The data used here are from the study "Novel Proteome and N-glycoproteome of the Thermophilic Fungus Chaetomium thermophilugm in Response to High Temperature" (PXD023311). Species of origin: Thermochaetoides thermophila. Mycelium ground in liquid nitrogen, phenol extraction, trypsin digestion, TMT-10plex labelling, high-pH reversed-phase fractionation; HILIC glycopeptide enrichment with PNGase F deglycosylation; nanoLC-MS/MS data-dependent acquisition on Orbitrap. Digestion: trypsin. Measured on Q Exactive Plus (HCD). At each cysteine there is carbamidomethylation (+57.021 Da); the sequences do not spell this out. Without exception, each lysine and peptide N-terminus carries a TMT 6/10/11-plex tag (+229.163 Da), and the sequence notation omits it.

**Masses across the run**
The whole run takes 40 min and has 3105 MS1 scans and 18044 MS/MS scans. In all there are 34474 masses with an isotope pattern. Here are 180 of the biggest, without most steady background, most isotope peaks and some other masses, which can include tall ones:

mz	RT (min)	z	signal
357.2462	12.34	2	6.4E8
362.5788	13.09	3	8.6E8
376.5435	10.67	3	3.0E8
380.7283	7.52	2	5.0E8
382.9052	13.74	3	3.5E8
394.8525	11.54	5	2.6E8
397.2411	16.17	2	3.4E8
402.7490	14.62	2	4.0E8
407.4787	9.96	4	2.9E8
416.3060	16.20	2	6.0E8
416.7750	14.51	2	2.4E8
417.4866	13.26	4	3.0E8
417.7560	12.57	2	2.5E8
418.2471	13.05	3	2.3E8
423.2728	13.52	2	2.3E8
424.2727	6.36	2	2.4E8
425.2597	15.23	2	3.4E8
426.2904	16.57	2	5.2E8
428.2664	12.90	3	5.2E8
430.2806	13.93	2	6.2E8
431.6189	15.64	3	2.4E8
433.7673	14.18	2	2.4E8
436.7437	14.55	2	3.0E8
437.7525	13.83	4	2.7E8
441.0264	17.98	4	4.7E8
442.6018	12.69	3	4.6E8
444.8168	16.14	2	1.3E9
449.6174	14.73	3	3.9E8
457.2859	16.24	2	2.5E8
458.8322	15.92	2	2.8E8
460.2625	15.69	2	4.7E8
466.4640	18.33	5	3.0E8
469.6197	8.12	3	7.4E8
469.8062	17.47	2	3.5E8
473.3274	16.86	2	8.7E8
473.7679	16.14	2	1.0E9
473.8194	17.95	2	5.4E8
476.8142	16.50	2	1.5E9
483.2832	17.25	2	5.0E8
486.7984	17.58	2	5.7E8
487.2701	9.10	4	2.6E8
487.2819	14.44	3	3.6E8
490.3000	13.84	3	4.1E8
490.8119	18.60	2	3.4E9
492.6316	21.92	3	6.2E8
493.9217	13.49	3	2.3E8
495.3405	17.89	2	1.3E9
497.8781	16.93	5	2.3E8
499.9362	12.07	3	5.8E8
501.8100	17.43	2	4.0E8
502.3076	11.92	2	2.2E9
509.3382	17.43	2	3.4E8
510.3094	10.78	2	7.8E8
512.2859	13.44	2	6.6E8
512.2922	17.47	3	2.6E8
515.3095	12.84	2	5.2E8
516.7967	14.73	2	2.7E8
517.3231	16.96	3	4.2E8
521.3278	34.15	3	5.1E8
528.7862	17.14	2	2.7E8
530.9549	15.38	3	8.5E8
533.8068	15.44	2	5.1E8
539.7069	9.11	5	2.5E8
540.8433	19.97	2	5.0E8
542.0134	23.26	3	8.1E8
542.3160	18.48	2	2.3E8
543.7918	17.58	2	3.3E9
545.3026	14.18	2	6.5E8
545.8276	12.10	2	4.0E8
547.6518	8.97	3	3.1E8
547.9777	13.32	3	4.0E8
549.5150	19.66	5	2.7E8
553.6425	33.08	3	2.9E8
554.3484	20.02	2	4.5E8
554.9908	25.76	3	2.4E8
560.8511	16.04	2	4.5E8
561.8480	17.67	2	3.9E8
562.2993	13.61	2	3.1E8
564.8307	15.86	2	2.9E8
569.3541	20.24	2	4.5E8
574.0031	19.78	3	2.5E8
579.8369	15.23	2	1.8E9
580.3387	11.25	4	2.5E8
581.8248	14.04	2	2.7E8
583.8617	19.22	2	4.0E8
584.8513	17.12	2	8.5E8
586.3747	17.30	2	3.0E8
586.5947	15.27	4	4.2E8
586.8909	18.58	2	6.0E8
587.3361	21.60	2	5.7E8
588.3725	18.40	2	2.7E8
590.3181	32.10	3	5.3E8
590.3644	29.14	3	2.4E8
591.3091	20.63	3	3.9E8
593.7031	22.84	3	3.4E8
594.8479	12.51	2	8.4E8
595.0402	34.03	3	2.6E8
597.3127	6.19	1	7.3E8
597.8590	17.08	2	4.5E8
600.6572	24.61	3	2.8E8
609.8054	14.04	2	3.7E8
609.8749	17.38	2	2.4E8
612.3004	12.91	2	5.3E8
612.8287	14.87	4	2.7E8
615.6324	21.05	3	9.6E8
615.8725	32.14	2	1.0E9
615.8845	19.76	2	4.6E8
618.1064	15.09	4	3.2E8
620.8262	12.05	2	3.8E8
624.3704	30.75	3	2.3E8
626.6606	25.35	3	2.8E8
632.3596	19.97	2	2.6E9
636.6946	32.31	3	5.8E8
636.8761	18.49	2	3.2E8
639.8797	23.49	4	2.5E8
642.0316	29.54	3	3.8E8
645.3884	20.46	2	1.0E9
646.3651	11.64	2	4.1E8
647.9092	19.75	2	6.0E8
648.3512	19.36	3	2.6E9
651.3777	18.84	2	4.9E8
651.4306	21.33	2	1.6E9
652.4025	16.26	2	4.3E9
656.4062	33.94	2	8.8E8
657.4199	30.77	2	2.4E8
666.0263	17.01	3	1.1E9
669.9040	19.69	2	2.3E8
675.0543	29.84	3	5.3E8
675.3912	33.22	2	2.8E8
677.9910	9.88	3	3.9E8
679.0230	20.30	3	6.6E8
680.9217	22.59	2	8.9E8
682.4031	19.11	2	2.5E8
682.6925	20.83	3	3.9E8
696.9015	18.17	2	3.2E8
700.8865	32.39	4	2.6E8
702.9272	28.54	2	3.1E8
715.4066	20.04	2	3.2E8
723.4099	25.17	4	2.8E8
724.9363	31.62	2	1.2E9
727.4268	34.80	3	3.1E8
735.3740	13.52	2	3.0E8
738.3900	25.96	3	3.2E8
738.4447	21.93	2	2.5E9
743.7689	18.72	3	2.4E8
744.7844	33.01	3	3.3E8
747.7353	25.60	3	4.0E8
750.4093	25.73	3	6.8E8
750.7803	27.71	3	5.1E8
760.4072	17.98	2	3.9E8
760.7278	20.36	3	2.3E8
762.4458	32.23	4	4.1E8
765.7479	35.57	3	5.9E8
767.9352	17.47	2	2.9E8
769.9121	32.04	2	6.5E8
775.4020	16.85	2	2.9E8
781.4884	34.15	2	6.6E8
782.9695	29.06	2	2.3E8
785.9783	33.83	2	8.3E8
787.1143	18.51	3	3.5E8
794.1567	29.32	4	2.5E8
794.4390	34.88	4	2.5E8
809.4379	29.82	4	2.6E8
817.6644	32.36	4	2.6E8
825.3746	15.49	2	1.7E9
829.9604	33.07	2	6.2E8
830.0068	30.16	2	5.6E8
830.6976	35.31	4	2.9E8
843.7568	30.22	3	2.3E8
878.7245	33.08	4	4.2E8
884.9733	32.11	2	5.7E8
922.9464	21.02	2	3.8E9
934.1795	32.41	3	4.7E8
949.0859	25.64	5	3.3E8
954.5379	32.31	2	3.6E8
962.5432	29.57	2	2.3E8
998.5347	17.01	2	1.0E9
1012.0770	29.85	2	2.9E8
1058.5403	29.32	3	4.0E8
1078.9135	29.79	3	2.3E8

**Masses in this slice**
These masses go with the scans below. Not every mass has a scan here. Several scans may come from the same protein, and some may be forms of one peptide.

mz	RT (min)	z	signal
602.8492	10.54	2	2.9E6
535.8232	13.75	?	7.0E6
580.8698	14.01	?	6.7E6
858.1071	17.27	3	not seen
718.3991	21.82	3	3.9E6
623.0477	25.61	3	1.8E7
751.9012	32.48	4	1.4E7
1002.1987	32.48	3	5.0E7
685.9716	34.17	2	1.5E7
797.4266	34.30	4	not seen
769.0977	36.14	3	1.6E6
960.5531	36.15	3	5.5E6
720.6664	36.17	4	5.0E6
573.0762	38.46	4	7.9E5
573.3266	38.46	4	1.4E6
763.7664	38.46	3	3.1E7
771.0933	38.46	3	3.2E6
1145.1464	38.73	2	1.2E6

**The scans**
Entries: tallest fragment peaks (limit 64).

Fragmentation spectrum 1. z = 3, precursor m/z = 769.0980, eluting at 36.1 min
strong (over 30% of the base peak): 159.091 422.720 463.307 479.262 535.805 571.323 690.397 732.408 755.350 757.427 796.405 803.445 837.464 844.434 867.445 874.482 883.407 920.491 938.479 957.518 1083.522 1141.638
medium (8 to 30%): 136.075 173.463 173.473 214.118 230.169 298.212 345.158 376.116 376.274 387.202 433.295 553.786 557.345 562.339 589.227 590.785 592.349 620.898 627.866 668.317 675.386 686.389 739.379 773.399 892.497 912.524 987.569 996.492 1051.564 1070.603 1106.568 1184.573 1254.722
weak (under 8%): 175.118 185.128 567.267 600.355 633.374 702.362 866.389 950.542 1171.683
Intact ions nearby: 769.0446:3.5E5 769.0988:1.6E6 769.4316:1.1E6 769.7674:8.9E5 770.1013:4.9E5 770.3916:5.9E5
Fragment matches: 376.27 y1+ +K; 463.31 y2+ +S; 592.35 y3+ +E; 739.38 y4+ +M(+15.99); 796.41 y5+ +G; 867.45 y6+ +A; 938.48 y7+ +A; 1051.56 y8+ +I; 702.36 b6+; 773.40 b7+ +A; 844.43 b8+ +A; 957.52 b9+ +L; 1070.60 b10+ +I; 1141.64 b11+ +A; 1254.72 b12+ +L; 675.39 y4-CH4SO+; 732.41 y5-CH4SO+; 803.45 y6-CH4SO+; 874.48 y7-CH4SO+; 987.57 y8-CH4SO+; 1171.68 y10-CH4SO+; 214.12 int GVG; 298.21 int ALI; 230.17 whole tag
Peptide call: DGSGVGAALIALIAAGM(+15.99)ESK
P(correct): 0.99
From: Phosphotransferase (CTHT_0014980, G0S1V6, Chaetomium thermophilum)

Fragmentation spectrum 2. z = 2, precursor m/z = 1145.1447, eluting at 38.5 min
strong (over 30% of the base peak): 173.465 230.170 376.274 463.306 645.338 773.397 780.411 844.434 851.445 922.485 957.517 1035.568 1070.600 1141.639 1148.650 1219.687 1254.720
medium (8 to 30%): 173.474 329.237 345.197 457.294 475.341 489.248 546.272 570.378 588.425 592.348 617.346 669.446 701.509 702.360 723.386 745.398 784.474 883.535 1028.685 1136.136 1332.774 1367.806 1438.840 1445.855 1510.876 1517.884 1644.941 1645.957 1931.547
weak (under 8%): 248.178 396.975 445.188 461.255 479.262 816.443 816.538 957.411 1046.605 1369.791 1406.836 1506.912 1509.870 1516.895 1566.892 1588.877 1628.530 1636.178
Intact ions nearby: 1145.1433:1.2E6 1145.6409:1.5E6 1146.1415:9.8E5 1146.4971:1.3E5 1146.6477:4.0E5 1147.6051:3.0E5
Relative to scan 1, this peptide measures about 16.00 Da lighter. Recurring here: scan 1's b8+, b9+, b10+, b11+, b12+, y1+, y2+ and y3+. Moved by the same mass: that scan's y4+ to 723.39, y5+ to 780.41, y6+ to 851.45, y7+ to 922.49, y8+ to 1035.57.
Fragment matches: 376.27 y1+ +K; 463.31 y2+ +S; 592.35 y3+ +E; 723.39 y4+ +M; 780.41 y5+ +G; 851.45 y6+ +A; 922.49 y7+ +A; 1035.57 y8+ +I; 1148.65 y9+ +L; 1219.69 y10+ +A; 1332.77 y11+ +I; 1445.86 y12+ +L; 1516.90 y13+ +A; 1644.94 y15+ +GA; 345.20 b1+ +D; 489.25 b3+ +GS; 546.27 b4+ +G; 645.34 b5+ +V; 702.36 b6+ +G; 773.40 b7+ +A; 844.43 b8+ +A; 957.52 b9+ +L; 1070.60 b10+ +I; 1141.64 b11+ +A; 1254.72 b12+ +L; 1367.81 b13+ +I; 1438.84 b14+ +A; 1509.87 b15+ +A; 1566.89 b16+ +G; 461.26 a3+; 617.35 a5+; 745.40 a7+; 816.44 a8+; 1136.14 parent-H2O++; 230.17 whole tag; 1510.88 b15+ isotope; 1645.96 y15+ isotope
Peptide call: DGSGVGAALIALIAAGMESK
P(correct): 0.99
From: Phosphotransferase (CTHT_0014980, G0S1V6, Chaetomium thermophilum)

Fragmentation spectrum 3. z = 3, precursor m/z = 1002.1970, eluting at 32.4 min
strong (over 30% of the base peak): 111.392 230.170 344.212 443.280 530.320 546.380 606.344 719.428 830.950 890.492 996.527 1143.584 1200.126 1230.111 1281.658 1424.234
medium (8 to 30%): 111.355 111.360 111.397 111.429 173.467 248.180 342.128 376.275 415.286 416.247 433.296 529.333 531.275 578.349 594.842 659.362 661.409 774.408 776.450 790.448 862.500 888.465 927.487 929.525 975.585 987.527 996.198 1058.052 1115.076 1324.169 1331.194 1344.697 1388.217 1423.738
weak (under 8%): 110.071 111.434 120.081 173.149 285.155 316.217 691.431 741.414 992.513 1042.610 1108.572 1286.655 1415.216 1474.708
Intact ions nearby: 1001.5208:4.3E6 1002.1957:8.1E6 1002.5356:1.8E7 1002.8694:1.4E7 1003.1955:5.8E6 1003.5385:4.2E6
Fragment matches: 376.28 y1+ +K; 433.30 y2+ +G; 546.38 y3+ +L; 661.41 y4+ +D; 790.45 y5+ +E; 530.32 y7++ +IR; 594.84 y8++ +E; 659.36 y9++ +E; 774.41 y11++ +TE; 830.95 y12++ +I; 888.47 y13++ +D; 1058.05 y16++ +LPE; 1115.08 y17++ +N; 1143.58 y18++ +G; 1200.13 y19++ +L; 1281.66 y20++ +Y; 1331.19 y21++ +V; 344.21 b1+ +N; 443.28 b2+ +V; 606.34 b3+ +Y; 719.43 b4+ +L; 776.45 b5+ +G; 890.49 b6+ +N; 1344.70 b10+; 1230.11 b19++; 1286.66 b20++ +L; 929.53 y6-NH3+; 1042.61 y7-NH3+; 992.51 y15-H2O++; 316.22 a1+; 415.29 a2+; 578.35 a3+; 691.43 a4+; 862.50 a6+; 996.20 parent-H2O+++; 996.53 parent-NH3+++; 285.16 int LGN; 342.13 int PED; 230.17 whole tag
Peptide call: NVYLGNLPEDITEEEIREDLGK
P(correct): 0.98
From: RNA recognition motif-containing protein (CTHT_0069940, G0SHG5, Chaetomium thermophilum)

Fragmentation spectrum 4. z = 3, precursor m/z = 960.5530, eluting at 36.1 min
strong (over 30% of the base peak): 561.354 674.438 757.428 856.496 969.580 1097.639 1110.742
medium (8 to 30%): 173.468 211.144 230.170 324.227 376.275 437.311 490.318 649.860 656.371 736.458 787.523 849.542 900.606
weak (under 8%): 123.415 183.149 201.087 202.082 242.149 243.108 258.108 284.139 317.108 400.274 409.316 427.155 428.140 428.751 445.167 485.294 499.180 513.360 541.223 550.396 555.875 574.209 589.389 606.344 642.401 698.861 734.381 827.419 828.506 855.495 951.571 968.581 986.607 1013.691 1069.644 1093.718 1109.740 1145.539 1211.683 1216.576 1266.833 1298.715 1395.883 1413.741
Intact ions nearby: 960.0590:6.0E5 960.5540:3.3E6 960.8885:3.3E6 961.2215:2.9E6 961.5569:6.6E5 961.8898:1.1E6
Fragment matches: 376.28 y1+ +K; 490.32 y2+ +N; 561.35 y3+ +A; 674.44 y4+ +L; 787.52 y5+ +I; 900.61 y6+ +L; 1013.69 y7+ +L; 1110.74 y8+ +P; 555.88 y8++; 1266.83 y10+ +GV; 1395.88 y11+ +E; 400.27 b2+ +AV; 513.36 b3+ +L; 642.40 b4+ +E; 757.43 b5+ +D; 856.50 b6+ +V; 969.58 b7+ +L; 1097.64 b8+ +Q; 1211.68 b9+ +N; 1298.72 b10+ +S; 1413.74 b11+ +D; 1093.72 y8-NH3+; 951.57 b7-H2O+; 828.51 a6+; 1069.64 a8+; 183.15 int PL-CO; 201.09 int AE; 202.08 int NS; 211.14 int PL; 242.15 int LQ; 243.11 int QN; 258.11 int AEG; 317.11 int NSD; 324.23 int PLL; 437.31 int PLLI; 445.17 int QNSD; 550.40 int PLLIL; 230.17 whole tag
Peptide call: AVLEDVLQNSDAEGVPLLILANK
P(correct): 0.99
From: Putative ADP-ribosylation factor (CTHT_0027500, G0S756, Chaetomium thermophilum)

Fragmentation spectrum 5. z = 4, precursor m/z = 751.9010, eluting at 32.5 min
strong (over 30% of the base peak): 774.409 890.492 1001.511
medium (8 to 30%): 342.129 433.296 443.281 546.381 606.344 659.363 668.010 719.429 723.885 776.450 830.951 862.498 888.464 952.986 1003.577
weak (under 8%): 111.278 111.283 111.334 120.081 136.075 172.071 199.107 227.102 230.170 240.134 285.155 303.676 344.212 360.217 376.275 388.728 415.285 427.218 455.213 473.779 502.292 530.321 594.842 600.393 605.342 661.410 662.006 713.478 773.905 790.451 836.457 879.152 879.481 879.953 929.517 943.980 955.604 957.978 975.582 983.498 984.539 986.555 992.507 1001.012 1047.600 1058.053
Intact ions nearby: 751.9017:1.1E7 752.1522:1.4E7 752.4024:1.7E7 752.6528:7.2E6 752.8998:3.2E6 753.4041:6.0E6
Same neutral mass as scan 3, at another charge and at about the same time. Recurring here: that scan's y5+, y7++, y8++, y9++, y11++, y12++, y13++ and y16++.
Fragment matches: 376.28 y1+ +K; 433.30 y2+ +G; 546.38 y3+ +L; 661.41 y4+ +D; 790.45 y5+ +E; 473.78 y6++ +R; 530.32 y7++ +I; 594.84 y8++ +E; 659.36 y9++ +E; 723.89 y10++ +E; 774.41 y11++ +T; 830.95 y12++ +I; 888.46 y13++ +D; 952.99 y14++ +E; 1001.51 y15++ +P; 668.01 y15+++; 1058.05 y16++ +L; 344.21 b1+ +N; 443.28 b2+ +V; 606.34 b3+ +Y; 719.43 b4+ +L; 776.45 b5+ +G; 890.49 b6+ +N; 1003.58 b7+ +L; 929.52 y6-NH3+; 879.95 y13-NH3++; 943.98 y14-H2O++; 992.51 y15-H2O++; 986.56 b7-NH3+; 415.29 a2+; 862.50 a6+; 975.58 a7+; 172.07 int GN; 199.11 int PE-CO; 227.10 int PE; 285.16 int LGN; 342.13 int PED; 455.21 int LPED; 136.08 imm Y; 230.17 whole tag
Peptide call: NVYLGNLPEDITEEEIREDLGK
P(correct): 0.99
From: RNA recognition motif-containing protein (CTHT_0069940, G0SHG5, Chaetomium thermophilum)

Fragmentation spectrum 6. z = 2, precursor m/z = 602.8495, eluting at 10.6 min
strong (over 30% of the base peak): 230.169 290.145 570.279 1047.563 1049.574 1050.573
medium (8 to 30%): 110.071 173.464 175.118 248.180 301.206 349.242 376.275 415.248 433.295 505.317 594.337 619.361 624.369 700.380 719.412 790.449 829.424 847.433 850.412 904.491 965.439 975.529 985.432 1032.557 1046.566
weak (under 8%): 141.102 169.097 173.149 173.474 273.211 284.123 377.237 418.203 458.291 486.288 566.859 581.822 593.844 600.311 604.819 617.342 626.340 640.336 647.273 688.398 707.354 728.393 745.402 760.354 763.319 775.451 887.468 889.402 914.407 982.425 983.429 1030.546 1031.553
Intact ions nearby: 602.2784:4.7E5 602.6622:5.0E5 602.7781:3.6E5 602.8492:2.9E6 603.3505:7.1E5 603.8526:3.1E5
Fragment matches: 376.28 y1+ +K; 505.32 y2+ +E; 719.41 y4+ +DV; 790.45 y5+ +A; 904.49 y6+ +N; 301.21 b1+ +A; 415.25 b2+ +N; 486.29 b3+ +A; 700.38 b5+ +DV; 829.42 b6+ +E; 887.47 y6-NH3+; 273.21 a1+; 458.29 a3+; 593.84 parent-H2O++; 594.34 parent-NH3++; 230.17 whole tag
Peptide call: ANADVEK
P(correct): 0.95
From: Uncharacterized protein (CTHT_0028760, G0S7T6, Chaetomium thermophilum)

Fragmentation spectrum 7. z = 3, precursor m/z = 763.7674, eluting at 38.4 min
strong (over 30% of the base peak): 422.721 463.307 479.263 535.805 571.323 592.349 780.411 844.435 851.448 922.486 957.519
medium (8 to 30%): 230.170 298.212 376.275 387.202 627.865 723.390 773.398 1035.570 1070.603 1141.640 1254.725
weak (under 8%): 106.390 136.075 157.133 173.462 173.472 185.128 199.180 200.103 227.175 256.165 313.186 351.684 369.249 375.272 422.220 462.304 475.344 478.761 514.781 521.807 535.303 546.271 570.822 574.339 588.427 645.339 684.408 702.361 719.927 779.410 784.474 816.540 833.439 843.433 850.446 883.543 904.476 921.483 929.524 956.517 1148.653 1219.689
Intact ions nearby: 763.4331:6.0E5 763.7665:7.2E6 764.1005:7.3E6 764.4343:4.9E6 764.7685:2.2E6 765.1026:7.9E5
Same neutral mass as scan 2, at another charge and at about the same time. Shared peaks include scan 2's y3+, y4+, y5+, y6+, y7+, y8+, y9+ and y10+.
Fragment matches: 376.28 y1+ +K; 463.31 y2+ +S; 592.35 y3+ +E; 723.39 y4+ +M; 780.41 y5+ +G; 851.45 y6+ +A; 922.49 y7+ +A; 1035.57 y8+ +I; 1148.65 y9+ +L; 1219.69 y10+ +A; 546.27 b4+; 645.34 b5+ +V; 702.36 b6+ +G; 773.40 b7+ +A; 844.44 b8+ +A; 957.52 b9+ +L; 1070.60 b10+ +I; 1141.64 b11+ +A; 1254.73 b12+ +L; 574.34 y3-H2O+; 833.44 y6-H2O+; 904.48 y7-H2O+; 929.52 a9+; 157.13 int AL-CO; 185.13 int AL; 199.18 int LI-CO; 200.10 int GAA; 227.18 int LI; 256.17 int AAL; 298.21 int ALI; 313.19 int GAAL; 369.25 int AALI; 230.17 whole tag
Peptide call: DGSGVGAALIALIAAGMESK
P(correct): 0.99
From: Phosphotransferase (CTHT_0014980, G0S1V6, Chaetomium thermophilum)

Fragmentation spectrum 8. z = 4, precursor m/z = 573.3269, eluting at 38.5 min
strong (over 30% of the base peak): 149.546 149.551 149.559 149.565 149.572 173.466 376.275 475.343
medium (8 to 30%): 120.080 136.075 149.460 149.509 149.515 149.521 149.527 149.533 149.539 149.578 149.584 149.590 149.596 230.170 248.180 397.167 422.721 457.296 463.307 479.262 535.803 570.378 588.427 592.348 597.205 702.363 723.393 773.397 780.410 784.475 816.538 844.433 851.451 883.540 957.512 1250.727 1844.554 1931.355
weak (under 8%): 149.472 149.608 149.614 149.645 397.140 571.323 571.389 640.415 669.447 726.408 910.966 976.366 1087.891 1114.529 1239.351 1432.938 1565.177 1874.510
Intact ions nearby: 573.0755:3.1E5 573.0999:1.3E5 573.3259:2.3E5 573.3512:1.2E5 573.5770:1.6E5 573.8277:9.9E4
Fragment matches: 376.28 y1+ +K; 463.31 y2+ +S; 592.35 y3+ +E; 723.39 y4+ +M; 780.41 y5+ +G; 851.45 y6+ +A; 702.36 b6+; 773.40 b7+ +A; 844.43 b8+ +A; 957.51 b9+ +L; 230.17 whole tag
Peptide call: DGSGVGAALIALIAAGMESK picked at isotope +1
P(correct): 0.99
From: Phosphotransferase (CTHT_0014980, G0S1V6, Chaetomium thermophilum)

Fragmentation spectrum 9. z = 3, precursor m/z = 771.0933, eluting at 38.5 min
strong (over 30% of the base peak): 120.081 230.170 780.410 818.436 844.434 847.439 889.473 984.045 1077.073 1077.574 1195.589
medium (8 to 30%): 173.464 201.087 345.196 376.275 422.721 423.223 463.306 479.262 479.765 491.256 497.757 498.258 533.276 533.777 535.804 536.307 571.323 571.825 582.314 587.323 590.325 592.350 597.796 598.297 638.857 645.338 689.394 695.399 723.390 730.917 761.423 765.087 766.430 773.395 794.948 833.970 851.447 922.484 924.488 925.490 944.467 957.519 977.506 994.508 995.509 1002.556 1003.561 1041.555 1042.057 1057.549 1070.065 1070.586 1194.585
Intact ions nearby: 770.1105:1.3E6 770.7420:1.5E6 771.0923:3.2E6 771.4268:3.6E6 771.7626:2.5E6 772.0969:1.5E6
Fragment matches: -
Peptide call: unknown

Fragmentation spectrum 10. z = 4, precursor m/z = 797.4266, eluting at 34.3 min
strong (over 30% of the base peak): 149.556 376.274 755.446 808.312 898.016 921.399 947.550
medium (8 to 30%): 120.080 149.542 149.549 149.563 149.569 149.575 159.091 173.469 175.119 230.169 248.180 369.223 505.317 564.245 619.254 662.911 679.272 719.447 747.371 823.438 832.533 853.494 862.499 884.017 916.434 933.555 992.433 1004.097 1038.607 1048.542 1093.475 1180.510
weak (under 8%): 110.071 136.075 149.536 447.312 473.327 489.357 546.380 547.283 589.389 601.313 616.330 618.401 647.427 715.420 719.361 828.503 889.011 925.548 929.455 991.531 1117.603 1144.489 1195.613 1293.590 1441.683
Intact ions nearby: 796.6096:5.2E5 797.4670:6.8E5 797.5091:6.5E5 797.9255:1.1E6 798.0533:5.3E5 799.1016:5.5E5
Fragment matches: 175.12 y1+ +R; 564.25 y4+ +MEE; 679.27 y5+ +D; 808.31 y6+ +E; 921.40 y7+ +I; 992.43 y8+ +A; 1093.48 y9+ +T; 1180.51 y10+ +S; 1293.59 y11+ +L; 715.42 b5+; 828.50 b6+ +I; 662.91 b10++; 862.50 b14++; 898.02 b15++ +A; 947.55 b16++ +V; 1004.10 b17++ +L; 1038.61 b8-NH3+; 853.49 b14-H2O++; 889.01 b15-H2O++; 230.17 whole tag
Peptide call: GEVLSILNLRPTNSAVLSTAIEDMEER
P(correct): 0.99
From: DNA-directed RNA polymerase III subunit RPC9 (CTHT_0004750, G0RXY7, Chaetomium thermophilum)

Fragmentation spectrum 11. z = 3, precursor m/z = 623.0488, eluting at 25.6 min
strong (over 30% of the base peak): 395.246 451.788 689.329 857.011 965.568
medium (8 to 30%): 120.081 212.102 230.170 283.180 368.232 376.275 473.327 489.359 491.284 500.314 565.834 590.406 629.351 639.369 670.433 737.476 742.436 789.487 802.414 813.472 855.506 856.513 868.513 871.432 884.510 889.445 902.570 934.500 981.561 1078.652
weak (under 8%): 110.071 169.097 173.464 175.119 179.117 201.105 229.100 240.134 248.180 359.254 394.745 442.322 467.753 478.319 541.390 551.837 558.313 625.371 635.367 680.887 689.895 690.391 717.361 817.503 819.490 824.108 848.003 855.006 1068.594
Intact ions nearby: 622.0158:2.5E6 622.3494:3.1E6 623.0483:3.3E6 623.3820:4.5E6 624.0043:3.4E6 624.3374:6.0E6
Fragment matches: 376.28 y1+ +K; 489.36 y2+ +I; 590.41 y3+ +T; 737.48 y4+ +F; 868.51 y5+ +M; 965.57 y6+ +P; 1078.65 y7+ +I; 789.49 b3+ +SKD; 395.25 b3++; 902.57 b4+ +I; 451.79 b4++; 500.31 b5++ +P; 565.83 b6++ +M; 639.37 b7++ +F; 689.90 b8++ +T; 680.89 b8-H2O++; 201.11 int PM-CO; 229.10 int PM; 120.08 imm F; 230.17 whole tag; 690.39 b8++ isotope
Peptide call: SKDIPMFTIK
P(correct): 0.99
From: Phosphotransferase (CTHT_0014980, G0S1V6, Chaetomium thermophilum)
Apparently also in the isolation window: NETDLSPAALAHFVR (3+), giving 175.12 y1+; 558.31 y4+; 629.35 y5+; 689.33 b4+; 742.44 y6+; 802.41 b5+; 813.47 y7+; 884.51 y8+; 889.45 b6+; 981.56 y9+; 1068.59 y10+

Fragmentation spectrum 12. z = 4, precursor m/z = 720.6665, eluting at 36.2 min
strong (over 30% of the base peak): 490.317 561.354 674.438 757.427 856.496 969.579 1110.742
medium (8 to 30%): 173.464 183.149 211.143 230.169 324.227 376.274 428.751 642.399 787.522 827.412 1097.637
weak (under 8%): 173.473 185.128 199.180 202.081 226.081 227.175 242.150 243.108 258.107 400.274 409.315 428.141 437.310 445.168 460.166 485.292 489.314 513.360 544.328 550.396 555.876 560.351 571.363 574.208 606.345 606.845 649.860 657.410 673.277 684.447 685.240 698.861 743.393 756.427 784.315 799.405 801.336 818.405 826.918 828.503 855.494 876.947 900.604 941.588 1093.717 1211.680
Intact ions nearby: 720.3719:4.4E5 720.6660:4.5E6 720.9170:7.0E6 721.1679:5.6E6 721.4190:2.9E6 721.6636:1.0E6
Same neutral mass as scan 4, at another charge and at about the same time. Recurring here: that scan's y1+, y2+, y3+, y4+, y5+, y6+, y8+ and y8++.
Fragment matches: 376.27 y1+ +K; 490.32 y2+ +N; 561.35 y3+ +A; 674.44 y4+ +L; 787.52 y5+ +I; 900.60 y6+ +L; 1110.74 y8+ +PL; 555.88 y8++; 400.27 b2+ +AV; 513.36 b3+ +L; 642.40 b4+ +E; 757.43 b5+ +D; 856.50 b6+ +V; 969.58 b7+ +L; 1097.64 b8+ +Q; 1211.68 b9+ +N; 544.33 y3-NH3+; 657.41 y4-NH3+; 1093.72 y8-NH3+; 828.50 a6+; 941.59 a7+; 183.15 int PL-CO; 185.13 int LA; 199.18 int LL-CO; 202.08 int NS; 211.14 int PL; 227.18 int LL; 242.15 int LQ; 243.11 int QN; 258.11 int AEG; 324.23 int PLL; 437.31 int PLLI; 445.17 int QNSD; 550.40 int PLLIL; 230.17 whole tag
Peptide call: AVLEDVLQNSDAEGVPLLILANK
P(correct): 0.99
From: Putative ADP-ribosylation factor (CTHT_0027500, G0S756, Chaetomium thermophilum)

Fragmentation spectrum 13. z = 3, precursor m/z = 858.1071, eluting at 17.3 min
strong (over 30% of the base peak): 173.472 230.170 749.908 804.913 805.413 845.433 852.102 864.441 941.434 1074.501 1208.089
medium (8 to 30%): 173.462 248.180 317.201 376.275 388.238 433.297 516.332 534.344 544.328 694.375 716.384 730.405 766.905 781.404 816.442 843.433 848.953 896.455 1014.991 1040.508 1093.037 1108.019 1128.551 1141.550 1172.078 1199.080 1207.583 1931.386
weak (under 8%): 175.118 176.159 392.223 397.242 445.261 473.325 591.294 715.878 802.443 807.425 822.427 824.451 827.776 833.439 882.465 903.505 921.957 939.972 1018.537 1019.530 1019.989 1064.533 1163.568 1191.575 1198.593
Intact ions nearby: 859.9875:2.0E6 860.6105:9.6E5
Fragment matches: 376.28 y1+ +K; 433.30 y2+ +G; 534.34 y3+ +T; 694.38 y4+ +C; 781.40 y5+ +S; 941.43 y6+ +C; 1040.51 y7+ +V; 1141.55 y8+ +T; 749.91 y9++ +K; 807.43 y10++ +D; 864.44 y11++ +N; 921.96 y12++ +D; 1014.99 y13++ +W; 1064.53 y14++ +V; 1093.04 y15++ +G; 1128.55 y16++ +A; 317.20 b1+ +S; 388.24 b2+ +A; 445.26 b3+ +G; 544.33 b4+ +V; 730.41 b5+ +W; 845.43 b6+ +D; 1074.50 b8+ +ND; 716.38 b9++ +K; 766.91 b10++ +T; 816.44 b11++ +V; 896.46 b12++ +C; 939.97 b13++ +S; 1019.99 b14++ +C; 516.33 y3-H2O+; 852.10 parent-H2O+++; 230.17 whole tag
Peptide call: SAGVWDNDKTVCSCTGK
P(correct): 0.99
From: Superoxide dismutase 1 copper chaperone (CTHT_0071390, G0SFM6, Chaetomium thermophilum)

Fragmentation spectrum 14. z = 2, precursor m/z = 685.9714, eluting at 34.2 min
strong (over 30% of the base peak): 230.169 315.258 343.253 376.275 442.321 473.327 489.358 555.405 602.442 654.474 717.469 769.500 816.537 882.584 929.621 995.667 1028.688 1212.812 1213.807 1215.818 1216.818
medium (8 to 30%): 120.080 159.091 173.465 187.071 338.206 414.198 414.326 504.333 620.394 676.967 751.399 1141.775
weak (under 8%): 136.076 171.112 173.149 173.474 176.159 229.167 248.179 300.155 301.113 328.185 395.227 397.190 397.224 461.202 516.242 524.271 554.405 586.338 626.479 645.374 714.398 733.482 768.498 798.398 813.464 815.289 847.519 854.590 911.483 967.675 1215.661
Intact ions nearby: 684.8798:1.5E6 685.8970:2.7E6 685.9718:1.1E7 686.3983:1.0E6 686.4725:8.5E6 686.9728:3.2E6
Fragment matches: 376.28 y1+ +K; 489.36 y2+ +I; 602.44 y3+ +L; 717.47 y4+ +D; 816.54 y5+ +V; 929.62 y6+ +L; 1028.69 y7+ +V; 343.25 b1+ +L; 442.32 b2+ +V; 555.41 b3+ +L; 654.47 b4+ +V; 769.50 b5+ +D; 882.58 b6+ +L; 995.67 b7+ +I; 315.26 a1+; 414.33 a2+; 626.48 a4+; 854.59 a6+; 967.68 a7+; 676.97 parent-H2O++; 328.19 int LVD; 230.17 whole tag
Peptide call: LVLVDLIK
P(correct): 0.99
From: Phosphotransferase (CTHT_0014980, G0S1V6, Chaetomium thermophilum)

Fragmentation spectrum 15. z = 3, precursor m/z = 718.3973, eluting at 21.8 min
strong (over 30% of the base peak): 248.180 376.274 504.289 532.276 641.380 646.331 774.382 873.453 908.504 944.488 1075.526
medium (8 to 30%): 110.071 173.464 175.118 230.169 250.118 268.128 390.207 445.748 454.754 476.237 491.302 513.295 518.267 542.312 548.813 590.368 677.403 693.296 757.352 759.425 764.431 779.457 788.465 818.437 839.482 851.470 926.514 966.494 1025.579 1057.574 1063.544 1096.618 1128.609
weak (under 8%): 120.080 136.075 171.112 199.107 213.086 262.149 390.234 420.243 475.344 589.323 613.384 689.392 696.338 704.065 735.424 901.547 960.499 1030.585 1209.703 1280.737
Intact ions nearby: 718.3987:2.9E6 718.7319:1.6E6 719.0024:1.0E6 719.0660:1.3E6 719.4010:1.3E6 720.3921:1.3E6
Fragment matches: 175.12 y1+ +R; 262.15 y2+ +S; 390.21 y4+ +GA; 518.27 y5+ +Q; 646.33 y6+ +Q; 774.38 y7+ +Q; 873.45 y8+ +V; 944.49 y9+ +A; 1057.57 y10+ +L; 1128.61 y11+ +A; 542.31 b3+ +PSQ; 641.38 b4+ +V; 839.48 b6+ +PT; 926.51 b7+ +S; 1025.58 b8+ +V; 1096.62 b9+ +A; 1209.70 b10+ +L; 1280.74 b11+ +A; 757.35 y7-NH3+; 908.50 b7-H2O+; 613.38 a4+; 171.11 int VA; 199.11 int PT; 230.17 whole tag
Peptide call: PSQVPTSVALAVQQQGASR
P(correct): 0.99
From: RNA recognition motif-containing protein (CTHT_0069940, G0SHG5, Chaetomium thermophilum)

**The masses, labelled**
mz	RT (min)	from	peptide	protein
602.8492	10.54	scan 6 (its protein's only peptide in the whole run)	ANADVEK	Uncharacterized protein (G0S7T6) (rests on one peptide)
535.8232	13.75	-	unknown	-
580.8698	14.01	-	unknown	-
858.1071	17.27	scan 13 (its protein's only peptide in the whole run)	SAGVWDNDKTVCSCTGK	Superoxide dismutase 1 copper chaperone (G0SFM6) (rests on one peptide)
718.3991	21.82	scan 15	PSQVPTSVALAVQQQGASR	RNA recognition motif-containing protein (G0SHG5)
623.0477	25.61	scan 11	SKDIPMFTIK	Phosphotransferase (G0S1V6)
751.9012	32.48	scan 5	NVYLGNLPEDITEEEIREDLGK	RNA recognition motif-containing protein (G0SHG5)
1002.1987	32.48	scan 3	NVYLGNLPEDITEEEIREDLGK	RNA recognition motif-containing protein (G0SHG5)
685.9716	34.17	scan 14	LVLVDLIK	Phosphotransferase (G0S1V6)
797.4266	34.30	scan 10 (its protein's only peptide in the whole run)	GEVLSILNLRPTNSAVLSTAIEDMEER	DNA-directed RNA polymerase III subunit RPC9 (G0RXY7) (rests on one peptide)
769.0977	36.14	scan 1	DGSGVGAALIALIAAGM(+15.99)ESK	Phosphotransferase (G0S1V6)
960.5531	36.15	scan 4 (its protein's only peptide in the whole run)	AVLEDVLQNSDAEGVPLLILANK	Putative ADP-ribosylation factor (G0S756) (rests on one peptide)
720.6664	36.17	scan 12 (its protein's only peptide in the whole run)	AVLEDVLQNSDAEGVPLLILANK	Putative ADP-ribosylation factor (G0S756) (rests on one peptide)
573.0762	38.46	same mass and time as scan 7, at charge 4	DGSGVGAALIALIAAGMESK	Phosphotransferase (G0S1V6)
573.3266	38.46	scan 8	DGSGVGAALIALIAAGMESK picked at isotope +1	Phosphotransferase (G0S1V6)
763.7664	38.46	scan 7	DGSGVGAALIALIAAGMESK	Phosphotransferase (G0S1V6)
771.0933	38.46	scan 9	unknown	-
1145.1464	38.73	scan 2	DGSGVGAALIALIAAGMESK	Phosphotransferase (G0S1V6)

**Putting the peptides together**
- Scans 1, 2, 7, 8, 11 and 14: 3 peptides of Phosphotransferase (CTHT_0014980, G0S1V6, Chaetomium thermophilum). These scans cover residues 315-322, 480-499 and 525-534 of its 547 residues.
- Scans 3, 5 and 15: 2 peptides of RNA recognition motif-containing protein (CTHT_0069940, G0SHG5, Chaetomium thermophilum). These scans cover residues 270-310 of its 801 residues.